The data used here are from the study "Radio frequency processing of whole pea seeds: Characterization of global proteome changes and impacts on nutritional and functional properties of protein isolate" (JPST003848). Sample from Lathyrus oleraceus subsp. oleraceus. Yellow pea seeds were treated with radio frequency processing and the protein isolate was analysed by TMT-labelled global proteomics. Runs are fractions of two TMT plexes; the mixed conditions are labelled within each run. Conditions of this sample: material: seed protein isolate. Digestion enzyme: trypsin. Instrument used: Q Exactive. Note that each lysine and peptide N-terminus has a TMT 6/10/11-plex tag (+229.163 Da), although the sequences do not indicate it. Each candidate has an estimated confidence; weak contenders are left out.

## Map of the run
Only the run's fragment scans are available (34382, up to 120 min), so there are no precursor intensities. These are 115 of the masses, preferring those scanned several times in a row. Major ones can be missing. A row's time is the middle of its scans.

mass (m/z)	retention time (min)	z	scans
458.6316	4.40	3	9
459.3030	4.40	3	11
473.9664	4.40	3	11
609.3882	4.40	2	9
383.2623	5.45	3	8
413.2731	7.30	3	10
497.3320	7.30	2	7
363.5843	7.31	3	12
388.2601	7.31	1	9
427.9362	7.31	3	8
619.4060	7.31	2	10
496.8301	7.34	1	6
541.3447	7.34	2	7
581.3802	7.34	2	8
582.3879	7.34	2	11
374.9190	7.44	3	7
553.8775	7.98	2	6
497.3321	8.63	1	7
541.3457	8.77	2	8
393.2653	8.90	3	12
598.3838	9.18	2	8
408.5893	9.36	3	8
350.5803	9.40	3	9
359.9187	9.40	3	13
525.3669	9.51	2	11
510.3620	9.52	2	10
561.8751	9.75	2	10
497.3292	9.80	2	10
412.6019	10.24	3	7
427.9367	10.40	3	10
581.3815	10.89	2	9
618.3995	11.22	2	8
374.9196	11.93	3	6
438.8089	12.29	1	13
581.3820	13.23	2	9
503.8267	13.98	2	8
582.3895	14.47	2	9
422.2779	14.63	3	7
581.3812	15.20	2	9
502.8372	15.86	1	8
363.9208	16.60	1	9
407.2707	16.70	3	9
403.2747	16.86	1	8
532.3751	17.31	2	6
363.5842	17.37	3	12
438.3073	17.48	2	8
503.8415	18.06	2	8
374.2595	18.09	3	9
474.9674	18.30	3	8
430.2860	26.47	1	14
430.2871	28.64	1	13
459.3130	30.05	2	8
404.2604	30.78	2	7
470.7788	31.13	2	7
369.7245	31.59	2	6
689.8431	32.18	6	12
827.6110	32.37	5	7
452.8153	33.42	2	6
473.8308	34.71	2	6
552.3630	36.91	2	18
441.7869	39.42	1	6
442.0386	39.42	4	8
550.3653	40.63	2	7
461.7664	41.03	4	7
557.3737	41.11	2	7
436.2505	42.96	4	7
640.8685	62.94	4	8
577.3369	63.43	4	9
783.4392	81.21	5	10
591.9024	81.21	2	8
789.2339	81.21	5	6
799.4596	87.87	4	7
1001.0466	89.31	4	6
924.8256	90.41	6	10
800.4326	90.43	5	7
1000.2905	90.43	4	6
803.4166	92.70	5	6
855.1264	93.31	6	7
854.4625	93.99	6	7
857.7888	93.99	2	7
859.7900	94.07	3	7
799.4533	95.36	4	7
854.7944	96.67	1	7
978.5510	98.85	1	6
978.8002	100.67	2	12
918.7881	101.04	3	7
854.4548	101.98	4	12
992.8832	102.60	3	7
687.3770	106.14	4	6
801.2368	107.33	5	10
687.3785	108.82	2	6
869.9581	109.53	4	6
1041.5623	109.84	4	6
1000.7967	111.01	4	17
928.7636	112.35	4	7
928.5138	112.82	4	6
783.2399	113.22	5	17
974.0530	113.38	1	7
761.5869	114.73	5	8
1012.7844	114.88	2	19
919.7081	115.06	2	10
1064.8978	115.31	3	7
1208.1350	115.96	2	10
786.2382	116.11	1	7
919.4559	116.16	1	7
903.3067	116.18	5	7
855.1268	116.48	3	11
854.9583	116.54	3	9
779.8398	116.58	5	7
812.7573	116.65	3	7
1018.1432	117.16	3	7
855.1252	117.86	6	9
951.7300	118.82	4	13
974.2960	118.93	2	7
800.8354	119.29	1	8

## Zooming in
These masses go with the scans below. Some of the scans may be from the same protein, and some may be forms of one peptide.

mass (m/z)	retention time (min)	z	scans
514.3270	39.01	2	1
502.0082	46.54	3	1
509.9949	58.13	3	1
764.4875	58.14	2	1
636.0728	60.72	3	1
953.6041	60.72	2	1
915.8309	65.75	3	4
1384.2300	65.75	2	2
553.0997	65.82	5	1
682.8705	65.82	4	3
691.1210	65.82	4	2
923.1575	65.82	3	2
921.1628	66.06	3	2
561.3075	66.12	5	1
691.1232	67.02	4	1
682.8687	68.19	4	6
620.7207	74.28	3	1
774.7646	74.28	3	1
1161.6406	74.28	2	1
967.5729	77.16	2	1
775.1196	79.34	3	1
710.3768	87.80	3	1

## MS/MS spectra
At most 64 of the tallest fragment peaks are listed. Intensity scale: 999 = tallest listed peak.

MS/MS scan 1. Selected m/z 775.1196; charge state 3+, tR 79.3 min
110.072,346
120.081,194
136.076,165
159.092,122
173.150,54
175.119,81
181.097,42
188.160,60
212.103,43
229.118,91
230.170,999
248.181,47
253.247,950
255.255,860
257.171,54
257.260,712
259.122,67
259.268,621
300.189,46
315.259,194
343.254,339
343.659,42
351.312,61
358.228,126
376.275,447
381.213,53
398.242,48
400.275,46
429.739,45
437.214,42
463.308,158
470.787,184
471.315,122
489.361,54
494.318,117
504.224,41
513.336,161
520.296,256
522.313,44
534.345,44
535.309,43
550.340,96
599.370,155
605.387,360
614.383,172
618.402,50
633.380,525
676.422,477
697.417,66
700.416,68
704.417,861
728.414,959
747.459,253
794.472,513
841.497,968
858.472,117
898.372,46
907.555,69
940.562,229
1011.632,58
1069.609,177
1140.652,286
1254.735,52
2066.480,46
Match: QIQELVEAIVLPM[+15.9949]THK
Probability: 0.99
Marked peaks:
* 376.275 = y1
* 513.336 = y2
* 257.171 = y2++
* 614.383 = y3
* 381.213 = y4++
* 858.472 = y5
* 429.739 = y5++
* 1254.735 = y9
* 358.228 = b1
* 471.315 = b2
* 599.370 = b3
* 728.414 = b4
* 841.497 = b5
* 940.562 = b6
* 1069.609 = b7
* 1140.652 = b8
* 697.417 = y4-CH4SO
* 794.472 = y5-CH4SO
* 907.555 = y6-CH4SO
* 700.416 = a4
* 110.072 = imm. H
* 230.170 = tag ion

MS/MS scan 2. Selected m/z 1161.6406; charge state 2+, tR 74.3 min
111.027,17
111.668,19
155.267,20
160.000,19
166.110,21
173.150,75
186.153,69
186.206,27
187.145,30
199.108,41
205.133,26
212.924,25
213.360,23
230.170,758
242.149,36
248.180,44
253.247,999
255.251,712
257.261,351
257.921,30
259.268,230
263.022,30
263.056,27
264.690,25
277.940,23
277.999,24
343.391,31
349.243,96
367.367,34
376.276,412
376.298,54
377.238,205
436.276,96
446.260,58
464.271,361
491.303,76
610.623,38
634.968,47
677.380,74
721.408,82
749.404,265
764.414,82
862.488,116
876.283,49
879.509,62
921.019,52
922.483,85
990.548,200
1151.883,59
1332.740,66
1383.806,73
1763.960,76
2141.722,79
Match: FSPSTLQPTIVSASWDK
Probability: 0.99
Marked peaks:
* 376.276 = y1
* 491.303 = y2
* 677.380 = y3
* 764.414 = y4
* 922.483 = y6
* 1332.740 = y10
* 377.238 = b1
* 464.271 = b2
* 749.404 = b5
* 862.488 = b6
* 990.548 = b7
* 446.260 = b2-H2O
* 349.243 = a1
* 436.276 = a2
* 721.408 = a5
* 230.170 = tag ion

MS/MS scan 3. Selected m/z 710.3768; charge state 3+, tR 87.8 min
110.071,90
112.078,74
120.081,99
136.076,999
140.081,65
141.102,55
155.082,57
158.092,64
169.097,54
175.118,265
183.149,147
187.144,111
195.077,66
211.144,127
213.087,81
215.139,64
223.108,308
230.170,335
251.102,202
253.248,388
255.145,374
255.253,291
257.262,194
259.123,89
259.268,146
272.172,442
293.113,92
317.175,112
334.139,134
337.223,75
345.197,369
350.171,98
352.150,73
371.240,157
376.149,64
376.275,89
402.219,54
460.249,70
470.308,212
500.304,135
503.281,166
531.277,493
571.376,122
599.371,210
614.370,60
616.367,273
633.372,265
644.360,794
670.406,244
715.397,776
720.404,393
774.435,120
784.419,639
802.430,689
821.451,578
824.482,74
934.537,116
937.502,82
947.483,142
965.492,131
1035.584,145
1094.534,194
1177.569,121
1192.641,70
Match: DWLASYETLTSYVVPR
Probability: 0.99
Marked peaks:
* 175.118 = y1
* 272.172 = y2
* 371.240 = y3
* 470.308 = y4
* 633.372 = y5
* 720.404 = y6
* 821.451 = y7
* 934.537 = y8
* 1035.584 = y9
* 345.197 = b1
* 531.277 = b2
* 644.360 = b3
* 715.397 = b4
* 802.430 = b5
* 965.492 = b6
* 1094.534 = b7
* 158.092 = y1-NH3
* 255.145 = y2-NH3
* 784.419 = b5-H2O
* 947.483 = b6-H2O
* 1177.569 = b8-H2O
* 503.281 = a2
* 616.367 = a3
* 774.435 = a5
* 937.502 = a6
* 187.144 = int. TL-CO
* 215.139 = int. TL
* 223.108 = int. SY-CO
* 251.102 = int. SY
* 293.113 = int. YE
* 334.139 = int. TSY-H2O
* 350.171 = int. SYV
* 352.150 = int. TSY
* 136.076 = imm. Y
* 230.170 = tag ion

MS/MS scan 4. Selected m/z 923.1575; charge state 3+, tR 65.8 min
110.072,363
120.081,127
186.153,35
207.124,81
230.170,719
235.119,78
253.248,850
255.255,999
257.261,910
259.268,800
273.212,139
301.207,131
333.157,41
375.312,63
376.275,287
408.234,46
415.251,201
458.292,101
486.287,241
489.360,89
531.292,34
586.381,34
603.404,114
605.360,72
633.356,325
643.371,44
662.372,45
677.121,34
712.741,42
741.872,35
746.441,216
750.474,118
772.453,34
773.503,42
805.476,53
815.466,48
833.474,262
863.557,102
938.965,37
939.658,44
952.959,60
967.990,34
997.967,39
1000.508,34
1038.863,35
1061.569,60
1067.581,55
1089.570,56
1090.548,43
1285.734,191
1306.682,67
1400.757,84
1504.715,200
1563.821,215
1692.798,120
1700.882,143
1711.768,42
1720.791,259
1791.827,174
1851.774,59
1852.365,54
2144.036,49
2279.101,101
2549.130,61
Match: ANAFLSPHHYDSEAILFNIK + a sodium ion in place of a proton (+21.982 Da) (site open)
Probability: 0.90
Marked peaks:
* 376.275 = y1
* 489.360 = y2
* 603.404 = y3
* 750.474 = y4
* 863.557 = y5
* 1285.734 = y9
* 643.371 = y9++
* 1400.757 = y10
* 1563.821 = y11
* 1700.882 = y12
* 301.207 = b1
* 415.251 = b2
* 486.287 = b3
* 633.356 = b4
* 746.441 = b5
* 833.474 = b6
* 1067.581 = b8
* 741.872 = b11++
* 1720.791 = b13
* 1791.827 = b14
* 952.959 = b15++
* 2279.101 = b18
* 586.381 = y3-NH3
* 815.466 = b6-H2O
* 273.212 = a1
* 458.292 = a3
* 605.360 = a4
* 805.476 = a6
* 1692.798 = a13
* 207.124 = int. PH-CO
* 235.119 = int. PH
* 333.157 = int. NAF
* 110.072 = imm. H
* 120.081 = imm. F
* 230.170 = tag ion

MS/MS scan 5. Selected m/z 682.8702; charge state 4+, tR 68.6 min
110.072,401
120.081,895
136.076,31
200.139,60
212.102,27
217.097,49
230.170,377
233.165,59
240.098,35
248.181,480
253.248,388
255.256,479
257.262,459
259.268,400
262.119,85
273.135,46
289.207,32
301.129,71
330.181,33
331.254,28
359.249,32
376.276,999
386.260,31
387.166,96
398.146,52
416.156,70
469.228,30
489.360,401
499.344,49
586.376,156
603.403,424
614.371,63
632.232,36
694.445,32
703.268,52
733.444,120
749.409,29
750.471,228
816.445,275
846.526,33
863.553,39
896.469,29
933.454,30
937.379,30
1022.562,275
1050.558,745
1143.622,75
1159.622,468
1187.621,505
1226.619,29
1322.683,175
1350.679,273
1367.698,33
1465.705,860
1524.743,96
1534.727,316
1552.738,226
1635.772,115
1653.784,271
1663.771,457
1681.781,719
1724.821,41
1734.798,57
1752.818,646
Compared with scan 4, the neutral mass is about 39.00 Da lighter. Recurring here: scan 4's y1, y2, y3, y4 and y5. Moved by the same mass, divided by the ion's charge: scan 4's b13 to 1681.781, b14 to 1752.818, b15++ to 933.454.
Match: AN[-17.0265]AFLSPHHYDSEAILFNIK
Probability: 0.65
Marked peaks:
* 376.276 = y1
* 489.360 = y2
* 603.403 = y3
* 750.471 = y4
* 863.553 = y5
* 816.445 = b6
* 1050.558 = b8
* 1187.621 = b9
* 1350.679 = b10
* 1465.705 = b11
* 1552.738 = b12
* 1681.781 = b13
* 1752.818 = b14
* 933.454 = b15++
* 359.249 = y1-NH3
* 586.376 = y3-NH3
* 733.444 = y4-NH3
* 846.526 = y5-NH3
* 896.469 = b7-NH3
* 1534.727 = b12-H2O
* 1663.771 = b13-H2O
* 1734.798 = b14-H2O
* 1022.562 = a8
* 1159.622 = a9
* 1322.683 = a10
* 1524.743 = a12
* 1653.784 = a13
* 1724.821 = a14
* 262.119 = int. FN
* 273.135 = int. HY-CO
* 301.129 = int. HY
* 416.156 = int. HYD
* 110.072 = imm. H
* 120.081 = imm. F
* 136.076 = imm. Y
* 230.170 = tag ion

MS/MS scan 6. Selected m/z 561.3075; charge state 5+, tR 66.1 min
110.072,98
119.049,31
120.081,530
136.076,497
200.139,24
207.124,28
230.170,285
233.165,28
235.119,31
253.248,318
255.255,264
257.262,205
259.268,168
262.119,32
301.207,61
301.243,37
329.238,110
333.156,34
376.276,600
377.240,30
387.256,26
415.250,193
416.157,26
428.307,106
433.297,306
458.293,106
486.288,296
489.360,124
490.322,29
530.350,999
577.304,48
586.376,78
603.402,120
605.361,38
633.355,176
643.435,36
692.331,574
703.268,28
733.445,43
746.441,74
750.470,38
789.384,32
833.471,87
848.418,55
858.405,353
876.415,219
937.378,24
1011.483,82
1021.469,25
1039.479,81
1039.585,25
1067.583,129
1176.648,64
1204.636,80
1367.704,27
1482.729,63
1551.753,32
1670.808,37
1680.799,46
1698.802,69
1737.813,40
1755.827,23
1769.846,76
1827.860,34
Compared with scan 4, the neutral mass is about 35.05 Da heavier. The peaks in common include that scan's b1, b2, b3, b4, b5, b6 and b8.
Match: ANAFLSPHHYDSEAILFNIKG
Probability: 0.99
Marked peaks:
* 433.297 = y2
* 301.207 = b1
* 415.250 = b2
* 486.288 = b3
* 633.355 = b4
* 746.441 = b5
* 833.471 = b6
* 1067.583 = b8
* 1204.636 = b9
* 1367.704 = b10
* 1482.729 = b11
* 1698.802 = b13
* 1769.846 = b14
* 1551.753 = b12-H2O
* 1680.799 = b13-H2O
* 876.415 = b14-H2O++
* 387.256 = a2
* 458.293 = a3
* 605.361 = a4
* 1039.585 = a8
* 1176.648 = a9
* 1670.808 = a13
* 333.156 = int. NAF
* 416.157 = int. HYD
* 110.072 = imm. H
* 120.081 = imm. F
* 136.076 = imm. Y
* 230.170 = tag ion

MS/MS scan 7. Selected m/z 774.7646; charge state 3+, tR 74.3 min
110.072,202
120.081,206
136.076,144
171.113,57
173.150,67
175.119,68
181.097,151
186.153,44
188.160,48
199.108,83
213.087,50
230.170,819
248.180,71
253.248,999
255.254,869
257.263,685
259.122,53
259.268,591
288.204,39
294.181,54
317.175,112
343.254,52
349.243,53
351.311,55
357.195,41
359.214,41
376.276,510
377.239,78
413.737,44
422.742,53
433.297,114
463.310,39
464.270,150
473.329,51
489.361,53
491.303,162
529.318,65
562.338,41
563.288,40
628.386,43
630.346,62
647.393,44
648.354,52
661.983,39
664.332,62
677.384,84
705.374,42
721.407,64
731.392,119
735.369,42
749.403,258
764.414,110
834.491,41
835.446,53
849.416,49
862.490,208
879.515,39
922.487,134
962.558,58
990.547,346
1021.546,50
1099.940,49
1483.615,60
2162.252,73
Same neutral mass as scan 2, at another charge and at about the same time. The peaks in common include scan 2's b5, b6, b7, y1, y2, y3, y4 and y6.
Match: FSPSTLQPTIVSASWDK
Probability: 0.99
Marked peaks:
* 376.276 = y1
* 491.303 = y2
* 677.384 = y3
* 764.414 = y4
* 835.446 = y5
* 922.487 = y6
* 1021.546 = y7
* 377.239 = b1
* 464.270 = b2
* 648.354 = b4
* 749.403 = b5
* 862.490 = b6
* 990.547 = b7
* 630.346 = b4-H2O
* 731.392 = b5-H2O
* 349.243 = a1
* 721.407 = a5
* 834.491 = a6
* 120.081 = imm. F
* 230.170 = tag ion

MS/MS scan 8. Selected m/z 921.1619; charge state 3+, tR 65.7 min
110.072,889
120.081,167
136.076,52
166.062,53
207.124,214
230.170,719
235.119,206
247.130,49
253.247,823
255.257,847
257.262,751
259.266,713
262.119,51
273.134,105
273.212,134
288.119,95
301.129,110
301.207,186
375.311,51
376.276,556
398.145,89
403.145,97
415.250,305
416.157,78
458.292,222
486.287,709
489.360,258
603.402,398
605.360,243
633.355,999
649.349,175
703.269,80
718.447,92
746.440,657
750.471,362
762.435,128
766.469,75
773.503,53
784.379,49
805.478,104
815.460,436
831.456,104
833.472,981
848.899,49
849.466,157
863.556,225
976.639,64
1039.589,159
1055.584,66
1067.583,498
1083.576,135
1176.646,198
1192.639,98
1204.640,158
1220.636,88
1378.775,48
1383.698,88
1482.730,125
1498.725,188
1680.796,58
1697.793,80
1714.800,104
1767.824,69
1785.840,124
Match: ANAFLSPHH[+15.9949]YDSEAILFNIK
Probability: 0.35
Lower-ranked matches: ANAFLSPH[+15.9949]HYDSEAILFNIK [0.20]; ANAFLSP[+15.9949]HHYDSEAILFNIK [0.15]
These differ only in where the modification sits.
Marked peaks (best match):
* 376.276 = y1
* 489.360 = y2
* 603.402 = y3
* 750.471 = y4
* 863.556 = y5
* 976.639 = y6
* 1378.775 = y10
* 301.207 = b1
* 415.250 = b2
* 486.287 = b3
* 633.355 = b4
* 746.440 = b5
* 833.472 = b6
* 1067.583 = b8
* 1220.636 = b9
* 1383.698 = b10
* 1498.725 = b11
* 1714.800 = b13
* 1785.840 = b14
* 815.460 = b6-H2O
* 784.379 = b12-H2O++
* 848.899 = b13-H2O++
* 1767.824 = b14-H2O
* 273.212 = a1
* 458.292 = a3
* 605.360 = a4
* 718.447 = a5
* 805.478 = a6
* 1039.589 = a8
* 1192.639 = a9
* 207.124 = int. PH-CO
* 235.119 = int. PH
* 262.119 = int. FN
* 288.119 = int. SEA
* 403.145 = int. DSEA
* 110.072 = imm. H
* 120.081 = imm. F
* 136.076 = imm. Y
* 230.170 = tag ion

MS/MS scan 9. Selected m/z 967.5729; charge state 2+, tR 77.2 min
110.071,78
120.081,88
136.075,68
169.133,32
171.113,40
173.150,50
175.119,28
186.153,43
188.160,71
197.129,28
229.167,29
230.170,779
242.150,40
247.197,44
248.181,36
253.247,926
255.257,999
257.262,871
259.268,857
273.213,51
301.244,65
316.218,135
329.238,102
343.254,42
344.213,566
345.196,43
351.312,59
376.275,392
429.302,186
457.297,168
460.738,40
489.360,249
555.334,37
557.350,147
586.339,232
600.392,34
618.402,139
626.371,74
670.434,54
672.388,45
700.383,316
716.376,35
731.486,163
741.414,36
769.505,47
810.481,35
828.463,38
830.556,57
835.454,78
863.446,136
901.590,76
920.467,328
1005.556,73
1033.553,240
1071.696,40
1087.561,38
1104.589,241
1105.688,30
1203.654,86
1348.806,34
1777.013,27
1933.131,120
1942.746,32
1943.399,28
Match: NIENYGLAVLEIK
Probability: 0.99
Marked peaks:
* 376.275 = y1
* 489.360 = y2
* 618.402 = y3
* 731.486 = y4
* 830.556 = y5
* 901.590 = y6
* 1071.696 = y8
* 1348.806 = y10
* 344.213 = b1
* 457.297 = b2
* 586.339 = b3
* 700.383 = b4
* 863.446 = b5
* 920.467 = b6
* 1033.553 = b7
* 1104.589 = b8
* 1203.654 = b9
* 600.392 = y3-H2O
* 1087.561 = b8-NH3
* 316.218 = a1
* 429.302 = a2
* 672.388 = a4
* 835.454 = a5
* 1005.556 = a7
* 242.150 = int. GLA
* 136.075 = imm. Y
* 230.170 = tag ion

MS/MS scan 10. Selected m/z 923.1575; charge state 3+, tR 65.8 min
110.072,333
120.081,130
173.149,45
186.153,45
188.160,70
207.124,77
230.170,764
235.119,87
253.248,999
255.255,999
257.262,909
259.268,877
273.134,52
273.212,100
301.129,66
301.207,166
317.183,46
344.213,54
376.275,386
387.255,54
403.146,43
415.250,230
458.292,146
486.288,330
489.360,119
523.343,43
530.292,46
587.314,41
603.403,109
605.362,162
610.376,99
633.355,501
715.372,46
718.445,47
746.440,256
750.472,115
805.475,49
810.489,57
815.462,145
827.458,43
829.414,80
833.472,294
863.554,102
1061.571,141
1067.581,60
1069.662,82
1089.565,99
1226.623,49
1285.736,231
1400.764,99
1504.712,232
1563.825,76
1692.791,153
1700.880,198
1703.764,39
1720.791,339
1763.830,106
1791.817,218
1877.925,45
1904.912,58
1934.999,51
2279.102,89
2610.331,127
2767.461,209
Same precursor as scan 4 and at about the same time. A modification may sit on another residue here, which would move the fragments between the two sites. Recurring here: scan 4's y1, y2, y3, y4, y5, y10, y11 and y12.
Match: ANAFLSPHHYDSEAILFNIK plus a sodium ion in place of a proton (+21.982 Da), site not determined
Probability: 0.90
Marked peaks:
* 376.275 = y1
* 489.360 = y2
* 603.403 = y3
* 750.472 = y4
* 863.554 = y5
* 1400.764 = y10
* 1563.825 = y11
* 1700.880 = y12
* 1934.999 = y14
* 301.207 = b1
* 415.250 = b2
* 486.288 = b3
* 633.355 = b4
* 746.440 = b5
* 833.472 = b6
* 1067.581 = b8
* 1504.712 = b11
* 1720.791 = b13
* 1791.817 = b14
* 1904.912 = b15
* 2279.102 = b18
* 815.462 = b6-H2O
* 1703.764 = b13-NH3
* 273.212 = a1
* 387.255 = a2
* 458.292 = a3
* 605.362 = a4
* 718.445 = a5
* 805.475 = a6
* 1692.791 = a13
* 1763.830 = a14
* 2767.461 = precursor
* 207.124 = int. PH-CO
* 235.119 = int. PH
* 273.134 = int. HY-CO
* 301.129 = int. HY
* 110.072 = imm. H
* 120.081 = imm. F
* 230.170 = tag ion

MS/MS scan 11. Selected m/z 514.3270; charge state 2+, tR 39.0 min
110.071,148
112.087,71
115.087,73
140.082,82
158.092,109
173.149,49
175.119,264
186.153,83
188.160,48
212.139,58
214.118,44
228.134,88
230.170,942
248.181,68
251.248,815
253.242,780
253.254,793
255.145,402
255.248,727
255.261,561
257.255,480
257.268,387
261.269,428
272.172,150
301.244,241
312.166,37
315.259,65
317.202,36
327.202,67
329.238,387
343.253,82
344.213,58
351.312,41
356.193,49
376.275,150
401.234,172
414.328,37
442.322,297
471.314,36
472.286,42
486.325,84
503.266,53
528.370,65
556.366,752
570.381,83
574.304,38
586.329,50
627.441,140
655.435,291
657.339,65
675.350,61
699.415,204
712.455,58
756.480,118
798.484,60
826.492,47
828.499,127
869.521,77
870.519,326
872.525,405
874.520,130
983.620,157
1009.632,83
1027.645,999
Match: VINVTPR
Probability: 0.99
Marked peaks:
* 175.119 = y1
* 272.172 = y2
* 472.286 = y4
* 586.329 = y5
* 699.415 = y6
* 329.238 = b1
* 442.322 = b2
* 556.366 = b3
* 655.435 = b4
* 756.480 = b5
* 158.092 = y1-NH3
* 255.145 = y2-NH3
* 356.193 = y3-NH3
* 228.134 = y4-NH3++
* 301.244 = a1
* 414.328 = a2
* 528.370 = a3
* 627.441 = a4
* 1027.645 = precursor
* 327.202 = int. INV
* 112.087 = imm. R-NH3
* 230.170 = tag ion

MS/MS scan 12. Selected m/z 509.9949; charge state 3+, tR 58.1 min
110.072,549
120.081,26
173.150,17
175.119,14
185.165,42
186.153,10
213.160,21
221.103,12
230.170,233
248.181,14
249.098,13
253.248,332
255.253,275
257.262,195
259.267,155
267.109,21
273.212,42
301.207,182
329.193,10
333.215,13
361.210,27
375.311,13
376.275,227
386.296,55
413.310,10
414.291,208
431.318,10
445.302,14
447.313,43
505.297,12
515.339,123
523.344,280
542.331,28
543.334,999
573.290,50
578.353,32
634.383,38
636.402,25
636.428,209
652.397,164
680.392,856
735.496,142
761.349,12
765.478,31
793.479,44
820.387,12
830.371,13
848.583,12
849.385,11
Match: AIEHIVLFK
Probability: 0.99
Marked peaks:
* 376.275 = y1
* 523.344 = y2
* 636.428 = y3
* 735.496 = y4
* 848.583 = y5
* 301.207 = b1
* 414.291 = b2
* 543.334 = b3
* 680.392 = b4
* 793.479 = b5
* 273.212 = a1
* 386.296 = a2
* 515.339 = a3
* 652.397 = a4
* 765.478 = a5
* 185.165 = int. IV-CO
* 213.160 = int. IV
* 249.098 = int. EH-H2O
* 267.109 = int. EH
* 110.072 = imm. H
* 120.081 = imm. F
* 230.170 = tag ion

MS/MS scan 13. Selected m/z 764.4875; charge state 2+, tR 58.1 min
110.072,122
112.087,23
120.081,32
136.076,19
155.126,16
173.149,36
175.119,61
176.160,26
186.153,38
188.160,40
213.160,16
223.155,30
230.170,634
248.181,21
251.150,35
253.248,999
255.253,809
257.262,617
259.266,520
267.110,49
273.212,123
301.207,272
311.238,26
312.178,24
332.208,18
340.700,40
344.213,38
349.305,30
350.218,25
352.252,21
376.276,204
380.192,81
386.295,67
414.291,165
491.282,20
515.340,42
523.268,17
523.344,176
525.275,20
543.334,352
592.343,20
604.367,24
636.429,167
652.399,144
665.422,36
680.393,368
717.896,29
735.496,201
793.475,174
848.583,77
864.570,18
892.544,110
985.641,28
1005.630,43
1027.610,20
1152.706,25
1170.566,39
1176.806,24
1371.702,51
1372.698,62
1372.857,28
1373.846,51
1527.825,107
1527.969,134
The same neutral mass as scan 12, in a different charge state and at about the same time. Shared peaks include that scan's b3, b4, b5, y1, y2, y3, y4 and y5.
Match: AIEHIVLFK
Probability: 0.99
Marked peaks:
* 376.276 = y1
* 523.344 = y2
* 636.429 = y3
* 735.496 = y4
* 848.583 = y5
* 985.641 = y6
* 301.207 = b1
* 414.291 = b2
* 543.334 = b3
* 680.393 = b4
* 340.700 = b4++
* 793.475 = b5
* 892.544 = b6
* 1005.630 = b7
* 1152.706 = b8
* 273.212 = a1
* 386.295 = a2
* 515.340 = a3
* 652.399 = a4
* 1527.969 = precursor
* 350.218 = int. HIV
* 380.192 = int. IEH
* 110.072 = imm. H
* 120.081 = imm. F
* 230.170 = tag ion

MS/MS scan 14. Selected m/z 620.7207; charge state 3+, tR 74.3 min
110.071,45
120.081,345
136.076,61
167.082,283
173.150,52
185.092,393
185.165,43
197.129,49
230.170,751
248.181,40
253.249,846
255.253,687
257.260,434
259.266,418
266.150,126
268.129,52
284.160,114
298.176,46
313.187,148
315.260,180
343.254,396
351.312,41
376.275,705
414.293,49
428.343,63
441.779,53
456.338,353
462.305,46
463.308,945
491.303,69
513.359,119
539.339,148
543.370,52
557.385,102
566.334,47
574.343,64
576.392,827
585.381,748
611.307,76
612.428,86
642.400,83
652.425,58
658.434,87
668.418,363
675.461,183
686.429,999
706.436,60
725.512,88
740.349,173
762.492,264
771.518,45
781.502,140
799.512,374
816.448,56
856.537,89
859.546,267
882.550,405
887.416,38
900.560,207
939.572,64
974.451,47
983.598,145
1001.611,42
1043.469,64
Match: LIETLTTPSVLSK
Probability: 0.99
Marked peaks:
* 376.275 = y1
* 463.308 = y2
* 576.392 = y3
* 675.461 = y4
* 762.492 = y5
* 859.546 = y6
* 343.254 = b1
* 456.338 = b2
* 585.381 = b3
* 686.429 = b4
* 799.512 = b5
* 900.560 = b6
* 1001.611 = b7
* 658.434 = y4-NH3
* 668.418 = b4-H2O
* 781.502 = b5-H2O
* 882.550 = b6-H2O
* 983.598 = b7-H2O
* 315.260 = a1
* 428.343 = a2
* 557.385 = a3
* 771.518 = a5
* 167.082 = int. PS-H2O
* 185.092 = int. PS
* 266.150 = int. PSV-H2O
* 284.160 = int. PSV
* 230.170 = tag ion

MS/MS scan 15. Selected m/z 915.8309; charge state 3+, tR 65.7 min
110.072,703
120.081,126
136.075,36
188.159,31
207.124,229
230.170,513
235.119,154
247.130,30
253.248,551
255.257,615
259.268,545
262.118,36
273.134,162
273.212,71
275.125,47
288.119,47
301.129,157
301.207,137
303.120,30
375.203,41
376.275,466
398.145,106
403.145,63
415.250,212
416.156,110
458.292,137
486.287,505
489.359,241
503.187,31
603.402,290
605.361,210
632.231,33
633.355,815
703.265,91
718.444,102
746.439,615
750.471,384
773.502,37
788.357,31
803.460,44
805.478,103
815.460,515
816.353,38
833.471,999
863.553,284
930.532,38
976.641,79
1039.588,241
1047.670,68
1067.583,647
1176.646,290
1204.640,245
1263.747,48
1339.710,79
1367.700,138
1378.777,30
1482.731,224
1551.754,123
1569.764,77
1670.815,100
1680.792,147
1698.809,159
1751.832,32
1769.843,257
Relative to scan 4, this peptide measures about 21.98 Da lighter. The peaks in common include scan 4's b5, b6, b8, y1, y2, y3, y4 and y5. Shifted by that mass: scan 4's b13 to 1698.809, b14 to 1769.843, y9 to 1263.747, y10 to 1378.777.
Match: ANAFLSPHHYDSEAILFNIK
Probability: 0.99
Marked peaks:
* 376.275 = y1
* 489.359 = y2
* 603.402 = y3
* 750.471 = y4
* 863.553 = y5
* 976.641 = y6
* 1047.670 = y7
* 1263.747 = y9
* 1378.777 = y10
* 301.207 = b1
* 415.250 = b2
* 486.287 = b3
* 633.355 = b4
* 746.439 = b5
* 833.471 = b6
* 930.532 = b7
* 1067.583 = b8
* 1204.640 = b9
* 1367.700 = b10
* 1482.731 = b11
* 1569.764 = b12
* 1698.809 = b13
* 1769.843 = b14
* 815.460 = b6-H2O
* 1551.754 = b12-H2O
* 1680.792 = b13-H2O
* 1751.832 = b14-H2O
* 273.212 = a1
* 458.292 = a3
* 605.361 = a4
* 718.444 = a5
* 805.478 = a6
* 1039.588 = a8
* 1176.646 = a9
* 1339.710 = a10
* 1670.815 = a13
* 207.124 = int. PH-CO
* 235.119 = int. PH
* 247.130 = int. HH-CO
* 262.118 = int. FN
* 273.134 = int. HY-CO
* 275.125 = int. HH
* 288.119 = int. SEA
* 301.129 = int. HY
* 375.203 = int. LFN
* 403.145 = int. DSEA
* 416.156 = int. HYD
* 503.187 = int. HYDS
* 110.072 = imm. H
* 120.081 = imm. F
* 136.075 = imm. Y
* 230.170 = tag ion

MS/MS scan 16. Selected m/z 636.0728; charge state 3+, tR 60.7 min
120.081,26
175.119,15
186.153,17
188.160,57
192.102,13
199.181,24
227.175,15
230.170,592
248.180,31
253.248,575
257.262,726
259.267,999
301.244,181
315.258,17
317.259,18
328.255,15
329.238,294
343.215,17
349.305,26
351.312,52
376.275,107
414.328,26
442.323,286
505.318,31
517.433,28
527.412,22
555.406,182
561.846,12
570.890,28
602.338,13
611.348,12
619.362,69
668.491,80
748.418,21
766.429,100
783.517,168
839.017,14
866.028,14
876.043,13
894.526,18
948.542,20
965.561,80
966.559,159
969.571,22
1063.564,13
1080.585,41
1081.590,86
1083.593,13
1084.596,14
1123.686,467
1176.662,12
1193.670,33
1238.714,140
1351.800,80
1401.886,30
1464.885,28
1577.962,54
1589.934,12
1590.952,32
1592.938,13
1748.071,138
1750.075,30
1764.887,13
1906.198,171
Match: VLILN[+0.9840]KFNEK
Probability: 0.99
Marked peaks:
* 376.275 = y1
* 505.318 = y2
* 619.362 = y3
* 766.429 = y4
* 1123.686 = y5
* 1238.714 = y6
* 1351.800 = y7
* 1464.885 = y8
* 1577.962 = y9
* 329.238 = b1
* 442.323 = b2
* 555.406 = b3
* 668.491 = b4
* 783.517 = b5
* 570.890 = b6++
* 1401.886 = b8
* 602.338 = y3-NH3
* 748.418 = y4-H2O
* 611.348 = y6-NH3++
* 301.244 = a1
* 414.328 = a2
* 527.412 = a3
* 1906.198 = precursor
* 120.081 = imm. F
* 230.170 = tag ion

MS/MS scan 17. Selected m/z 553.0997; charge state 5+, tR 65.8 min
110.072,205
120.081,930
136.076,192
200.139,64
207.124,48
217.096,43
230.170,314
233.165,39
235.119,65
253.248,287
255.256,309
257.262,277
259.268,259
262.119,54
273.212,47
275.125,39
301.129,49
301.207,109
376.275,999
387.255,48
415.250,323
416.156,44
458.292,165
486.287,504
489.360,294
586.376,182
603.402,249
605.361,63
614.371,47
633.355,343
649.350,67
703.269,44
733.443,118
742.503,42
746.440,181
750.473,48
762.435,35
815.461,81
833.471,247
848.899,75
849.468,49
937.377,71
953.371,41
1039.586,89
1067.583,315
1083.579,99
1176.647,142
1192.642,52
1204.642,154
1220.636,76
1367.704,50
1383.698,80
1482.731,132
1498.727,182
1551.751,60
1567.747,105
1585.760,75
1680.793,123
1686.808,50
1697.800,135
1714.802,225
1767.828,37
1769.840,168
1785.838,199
Match: ANAFLSPH[+15.9949]HYDSEAILFNIK
Probability: 0.25
Lower-ranked matches: ANAFLSPHH[+15.9949]YDSEAILFNIK [0.25]; ANAFLSP[+15.9949]HHYDSEAILFNIK [0.20]
These differ only in where the modification sits.
Marked peaks (best match):
* 376.275 = y1
* 489.360 = y2
* 603.402 = y3
* 750.473 = y4
* 301.207 = b1
* 415.250 = b2
* 486.287 = b3
* 633.355 = b4
* 746.440 = b5
* 833.471 = b6
* 1083.579 = b8
* 1220.636 = b9
* 1383.698 = b10
* 1498.727 = b11
* 1585.760 = b12
* 1714.802 = b13
* 1785.838 = b14
* 586.376 = y3-NH3
* 733.443 = y4-NH3
* 815.461 = b6-H2O
* 1567.747 = b12-H2O
* 848.899 = b13-H2O++
* 1767.828 = b14-H2O
* 273.212 = a1
* 387.255 = a2
* 458.292 = a3
* 605.361 = a4
* 1192.642 = a9
* 1686.808 = a13
* 262.119 = int. FN
* 301.129 = int. HY
* 416.156 = int. HYD
* 110.072 = imm. H
* 120.081 = imm. F
* 136.076 = imm. Y
* 230.170 = tag ion

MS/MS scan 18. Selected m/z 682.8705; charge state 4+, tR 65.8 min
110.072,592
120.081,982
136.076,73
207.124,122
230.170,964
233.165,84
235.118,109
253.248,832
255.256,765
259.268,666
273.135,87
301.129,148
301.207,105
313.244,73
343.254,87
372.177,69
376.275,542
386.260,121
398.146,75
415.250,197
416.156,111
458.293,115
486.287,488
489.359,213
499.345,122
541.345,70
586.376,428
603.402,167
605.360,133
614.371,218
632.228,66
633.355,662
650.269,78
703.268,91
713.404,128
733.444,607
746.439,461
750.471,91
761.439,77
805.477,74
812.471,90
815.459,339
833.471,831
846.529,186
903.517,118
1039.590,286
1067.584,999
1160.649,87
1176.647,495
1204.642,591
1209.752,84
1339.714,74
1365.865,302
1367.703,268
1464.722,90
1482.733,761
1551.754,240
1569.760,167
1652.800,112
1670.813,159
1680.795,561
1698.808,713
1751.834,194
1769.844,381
Match: unassigned

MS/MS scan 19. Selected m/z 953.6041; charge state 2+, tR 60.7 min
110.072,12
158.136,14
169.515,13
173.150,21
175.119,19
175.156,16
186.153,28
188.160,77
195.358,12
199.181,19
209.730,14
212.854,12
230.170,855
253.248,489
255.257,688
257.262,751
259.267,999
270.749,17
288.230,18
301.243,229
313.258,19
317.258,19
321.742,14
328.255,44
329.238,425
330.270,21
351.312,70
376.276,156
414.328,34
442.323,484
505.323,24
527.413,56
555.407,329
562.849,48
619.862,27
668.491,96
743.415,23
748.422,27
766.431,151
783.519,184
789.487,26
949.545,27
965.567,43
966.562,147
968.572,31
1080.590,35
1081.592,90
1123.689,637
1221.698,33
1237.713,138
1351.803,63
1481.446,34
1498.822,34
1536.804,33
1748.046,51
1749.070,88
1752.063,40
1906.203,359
Same neutral mass as scan 16, in a different charge state and at about the same time. The peaks in common include scan 16's b3, b4, b5, y1, y2, y4, y5 and y7.
Match: VLILN[+0.9840]KFNEK
Probability: 0.99
Marked peaks:
* 376.276 = y1
* 505.323 = y2
* 766.431 = y4
* 1123.689 = y5
* 619.862 = y6++
* 1351.803 = y7
* 789.487 = y9++
* 329.238 = b1
* 442.323 = b2
* 555.407 = b3
* 668.491 = b4
* 783.519 = b5
* 748.422 = y4-H2O
* 1221.698 = y6-NH3
* 301.243 = a1
* 414.328 = a2
* 527.413 = a3
* 1906.203 = precursor
* 230.170 = tag ion

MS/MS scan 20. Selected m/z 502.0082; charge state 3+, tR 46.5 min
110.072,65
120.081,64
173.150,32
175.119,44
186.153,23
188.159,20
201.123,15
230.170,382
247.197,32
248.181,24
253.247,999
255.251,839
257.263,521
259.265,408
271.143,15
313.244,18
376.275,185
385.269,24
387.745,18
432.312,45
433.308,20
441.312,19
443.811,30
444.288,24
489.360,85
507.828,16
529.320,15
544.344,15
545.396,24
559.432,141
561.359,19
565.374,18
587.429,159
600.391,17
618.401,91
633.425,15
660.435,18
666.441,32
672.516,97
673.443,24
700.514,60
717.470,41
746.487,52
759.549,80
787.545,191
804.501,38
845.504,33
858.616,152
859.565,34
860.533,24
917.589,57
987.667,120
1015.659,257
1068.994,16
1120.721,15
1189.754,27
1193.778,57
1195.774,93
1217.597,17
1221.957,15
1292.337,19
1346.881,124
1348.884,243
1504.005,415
Match: KLSVELK
Probability: 0.99
Marked peaks:
* 376.275 = y1
* 489.360 = y2
* 618.401 = y3
* 717.470 = y4
* 804.501 = y5
* 917.589 = y6
* 587.429 = b1
* 700.514 = b2
* 787.545 = b3
* 443.811 = b4++
* 1015.659 = b5
* 600.391 = y3-H2O
* 385.269 = b3-H2O++
* 559.432 = a1
* 672.516 = a2
* 759.549 = a3
* 987.667 = a5
* 1504.005 = precursor
* 230.170 = tag ion

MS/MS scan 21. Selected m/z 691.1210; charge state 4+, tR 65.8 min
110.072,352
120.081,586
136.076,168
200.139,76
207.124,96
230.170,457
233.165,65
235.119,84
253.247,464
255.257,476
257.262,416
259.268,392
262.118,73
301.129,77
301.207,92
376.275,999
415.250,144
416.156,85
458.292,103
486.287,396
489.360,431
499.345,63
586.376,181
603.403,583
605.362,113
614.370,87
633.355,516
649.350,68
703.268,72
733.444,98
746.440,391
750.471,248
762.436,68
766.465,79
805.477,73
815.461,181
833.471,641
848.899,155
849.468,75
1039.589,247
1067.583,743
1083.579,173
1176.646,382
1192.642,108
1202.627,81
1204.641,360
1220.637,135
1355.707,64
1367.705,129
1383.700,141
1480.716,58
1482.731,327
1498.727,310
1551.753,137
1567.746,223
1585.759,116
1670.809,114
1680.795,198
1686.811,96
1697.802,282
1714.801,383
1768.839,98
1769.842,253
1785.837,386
Match: ANAFLSPH[+15.9949]HYDSEAILFNIK
Probability: 0.30
Lower-ranked matches: ANAFLSP[+15.9949]HHYDSEAILFNIK [0.25]; ANAFLSPHH[+15.9949]YDSEAILFNIK [0.20]
These differ only in where the modification sits.
Marked peaks (best match):
* 376.275 = y1
* 489.360 = y2
* 603.403 = y3
* 750.471 = y4
* 301.207 = b1
* 415.250 = b2
* 486.287 = b3
* 633.355 = b4
* 746.440 = b5
* 833.471 = b6
* 1083.579 = b8
* 1220.637 = b9
* 1383.700 = b10
* 1498.727 = b11
* 1585.759 = b12
* 1714.801 = b13
* 1785.837 = b14
* 586.376 = y3-NH3
* 733.444 = y4-NH3
* 815.461 = b6-H2O
* 1202.627 = b9-H2O
* 1480.716 = b11-H2O
* 1567.746 = b12-H2O
* 848.899 = b13-H2O++
* 458.292 = a3
* 605.362 = a4
* 805.477 = a6
* 1192.642 = a9
* 1355.707 = a10
* 1686.811 = a13
* 262.118 = int. FN
* 301.129 = int. HY
* 416.156 = int. HYD
* 110.072 = imm. H
* 120.081 = imm. F
* 136.076 = imm. Y
* 230.170 = tag ion

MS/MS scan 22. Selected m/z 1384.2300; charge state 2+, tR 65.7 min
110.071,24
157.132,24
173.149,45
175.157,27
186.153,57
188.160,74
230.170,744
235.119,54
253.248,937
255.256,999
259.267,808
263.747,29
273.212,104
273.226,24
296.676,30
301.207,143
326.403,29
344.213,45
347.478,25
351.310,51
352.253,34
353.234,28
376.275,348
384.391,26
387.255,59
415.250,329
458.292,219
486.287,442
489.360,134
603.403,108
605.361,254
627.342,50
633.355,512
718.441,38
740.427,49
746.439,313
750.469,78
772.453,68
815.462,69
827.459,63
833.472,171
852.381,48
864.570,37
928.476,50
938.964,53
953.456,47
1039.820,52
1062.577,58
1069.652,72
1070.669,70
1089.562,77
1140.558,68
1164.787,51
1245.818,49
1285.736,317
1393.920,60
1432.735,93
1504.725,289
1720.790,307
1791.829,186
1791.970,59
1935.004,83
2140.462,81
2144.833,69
Same neutral mass as scan 4, at another charge and at about the same time. A modification may sit on another residue here, which would move the fragments between the two sites. Shared peaks include that scan's b5, b6, b13, b14, y1, y2, y3 and y4.
Match: ANAFLSPHHYDSEAILFNIK with a sodium ion in place of a proton (+21.982 Da) (unlocalised)
Probability: 0.90
Marked peaks:
* 376.275 = y1
* 489.360 = y2
* 603.403 = y3
* 750.469 = y4
* 1935.004 = y14
* 301.207 = b1
* 415.250 = b2
* 486.287 = b3
* 633.355 = b4
* 746.439 = b5
* 833.472 = b6
* 1504.725 = b11
* 1720.790 = b13
* 1791.829 = b14
* 815.462 = b6-H2O
* 852.381 = b13-NH3++
* 273.212 = a1
* 387.255 = a2
* 458.292 = a3
* 605.361 = a4
* 718.441 = a5
* 110.071 = imm. H
* 230.170 = tag ion

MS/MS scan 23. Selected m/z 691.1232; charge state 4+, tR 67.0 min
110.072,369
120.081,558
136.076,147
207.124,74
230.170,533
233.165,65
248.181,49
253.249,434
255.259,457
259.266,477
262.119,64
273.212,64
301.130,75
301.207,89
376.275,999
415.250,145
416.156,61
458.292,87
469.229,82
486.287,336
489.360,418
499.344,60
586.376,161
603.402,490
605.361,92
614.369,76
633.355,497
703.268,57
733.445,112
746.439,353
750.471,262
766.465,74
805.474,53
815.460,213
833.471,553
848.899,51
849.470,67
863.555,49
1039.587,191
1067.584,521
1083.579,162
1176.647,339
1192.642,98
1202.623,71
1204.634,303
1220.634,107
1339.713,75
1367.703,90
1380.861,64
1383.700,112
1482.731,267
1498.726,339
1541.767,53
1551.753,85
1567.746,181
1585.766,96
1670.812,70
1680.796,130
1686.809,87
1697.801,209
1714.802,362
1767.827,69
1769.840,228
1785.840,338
Match: ANAFLSPH[+15.9949]HYDSEAILFNIK
Probability: 0.30
Lower-ranked matches: ANAFLSP[+15.9949]HHYDSEAILFNIK [0.25]; ANAFLSPHH[+15.9949]YDSEAILFNIK [0.20]
These differ only in where the modification sits.
Marked peaks (best match):
* 376.275 = y1
* 489.360 = y2
* 603.402 = y3
* 750.471 = y4
* 863.555 = y5
* 301.207 = b1
* 415.250 = b2
* 486.287 = b3
* 633.355 = b4
* 746.439 = b5
* 833.471 = b6
* 1083.579 = b8
* 1220.634 = b9
* 1383.700 = b10
* 1498.726 = b11
* 1585.766 = b12
* 1714.802 = b13
* 1785.840 = b14
* 586.376 = y3-NH3
* 733.445 = y4-NH3
* 815.460 = b6-H2O
* 1202.623 = b9-H2O
* 1567.746 = b12-H2O
* 848.899 = b13-H2O++
* 1767.827 = b14-H2O
* 273.212 = a1
* 458.292 = a3
* 605.361 = a4
* 805.474 = a6
* 1192.642 = a9
* 1686.809 = a13
* 262.119 = int. FN
* 301.130 = int. HY
* 416.156 = int. HYD
* 110.072 = imm. H
* 120.081 = imm. F
* 136.076 = imm. Y
* 230.170 = tag ion

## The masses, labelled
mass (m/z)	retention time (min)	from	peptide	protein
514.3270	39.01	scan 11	VINVTPR	dihydropyrimidine dehydrogenase (NADP(+)) (A0A9D4YPW3)
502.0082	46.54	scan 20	KLSVELK	dihydropyrimidine dehydrogenase (NADP(+)) (A0A9D4YPW3)
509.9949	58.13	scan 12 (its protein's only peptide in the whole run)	AIEHIVLFK	Stress-response A/B barrel domain-containing protein (A0A9D4X7K7) (rests on one peptide)
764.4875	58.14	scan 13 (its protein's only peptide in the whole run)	AIEHIVLFK	Stress-response A/B barrel domain-containing protein (A0A9D4X7K7) (rests on one peptide)
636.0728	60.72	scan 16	VLILN[+0.9840]KFNEK	p54
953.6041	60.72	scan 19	VLILN[+0.9840]KFNEK	p54
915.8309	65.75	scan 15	ANAFLSPHHYDSEAILFNIK	p54
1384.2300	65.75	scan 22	ANAFLSPHHYDSEAILFNIK plus a sodium ion in place of a proton (+21.982 Da), site not determined	p54
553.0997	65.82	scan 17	ANAFLSPH[+15.9949]HYDSEAILFNIK (only a guess)	p54, if the peptide is right
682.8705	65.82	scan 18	not assigned	-
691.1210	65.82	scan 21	ANAFLSPH[+15.9949]HYDSEAILFNIK (only a guess)	p54, if the peptide is right
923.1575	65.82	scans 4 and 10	ANAFLSPHHYDSEAILFNIK and a sodium ion in place of a proton (+21.982 Da), position not fixed by the fragments	p54
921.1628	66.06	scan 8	ANAFLSPHH[+15.9949]YDSEAILFNIK (only a guess)	p54, if the peptide is right
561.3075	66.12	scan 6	ANAFLSPHHYDSEAILFNIKG	p54
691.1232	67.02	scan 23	ANAFLSPH[+15.9949]HYDSEAILFNIK (only a guess)	p54, if the peptide is right
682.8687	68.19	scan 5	AN[-17.0265]AFLSPHHYDSEAILFNIK (uncertain)	p54, if the peptide is right
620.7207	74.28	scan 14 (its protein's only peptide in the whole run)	LIETLTTPSVLSK	WPP domain-containing protein (A0A9D4WM09) (rests on one peptide)
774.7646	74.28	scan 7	FSPSTLQPTIVSASWDK	Guanine nucleotide-binding protein subunit beta (A0A9D4VEV3)
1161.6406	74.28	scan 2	FSPSTLQPTIVSASWDK	Guanine nucleotide-binding protein subunit beta (A0A9D4VEV3)
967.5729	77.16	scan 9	NIENYGLAVLEIK	p54
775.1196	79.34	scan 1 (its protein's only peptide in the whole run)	QIQELVEAIVLPM[+15.9949]THK	TATA-binding protein (A0A9D5H0W8) (rests on one peptide)
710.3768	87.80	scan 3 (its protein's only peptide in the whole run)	DWLASYETLTSYVVPR	V-type proton ATPase subunit C (A0A9D5B3B4) (rests on one peptide)

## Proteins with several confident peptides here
- Scans 4, 6, 9, 10, 15, 16, 19 and 22: 4 peptides of p54 protein (p54, O49927). These scans cover residues 109-118 and 124-157 of its 483 residues. Scans 5, 8, 17, 21 and 23 may belong here too.
- Scans 11 and 20: 2 peptides of dihydropyrimidine dehydrogenase (NADP(+)) (KIW84_010769, A0A9D4YPW3). These scans cover residues 100-106 and 352-358 of its 425 residues.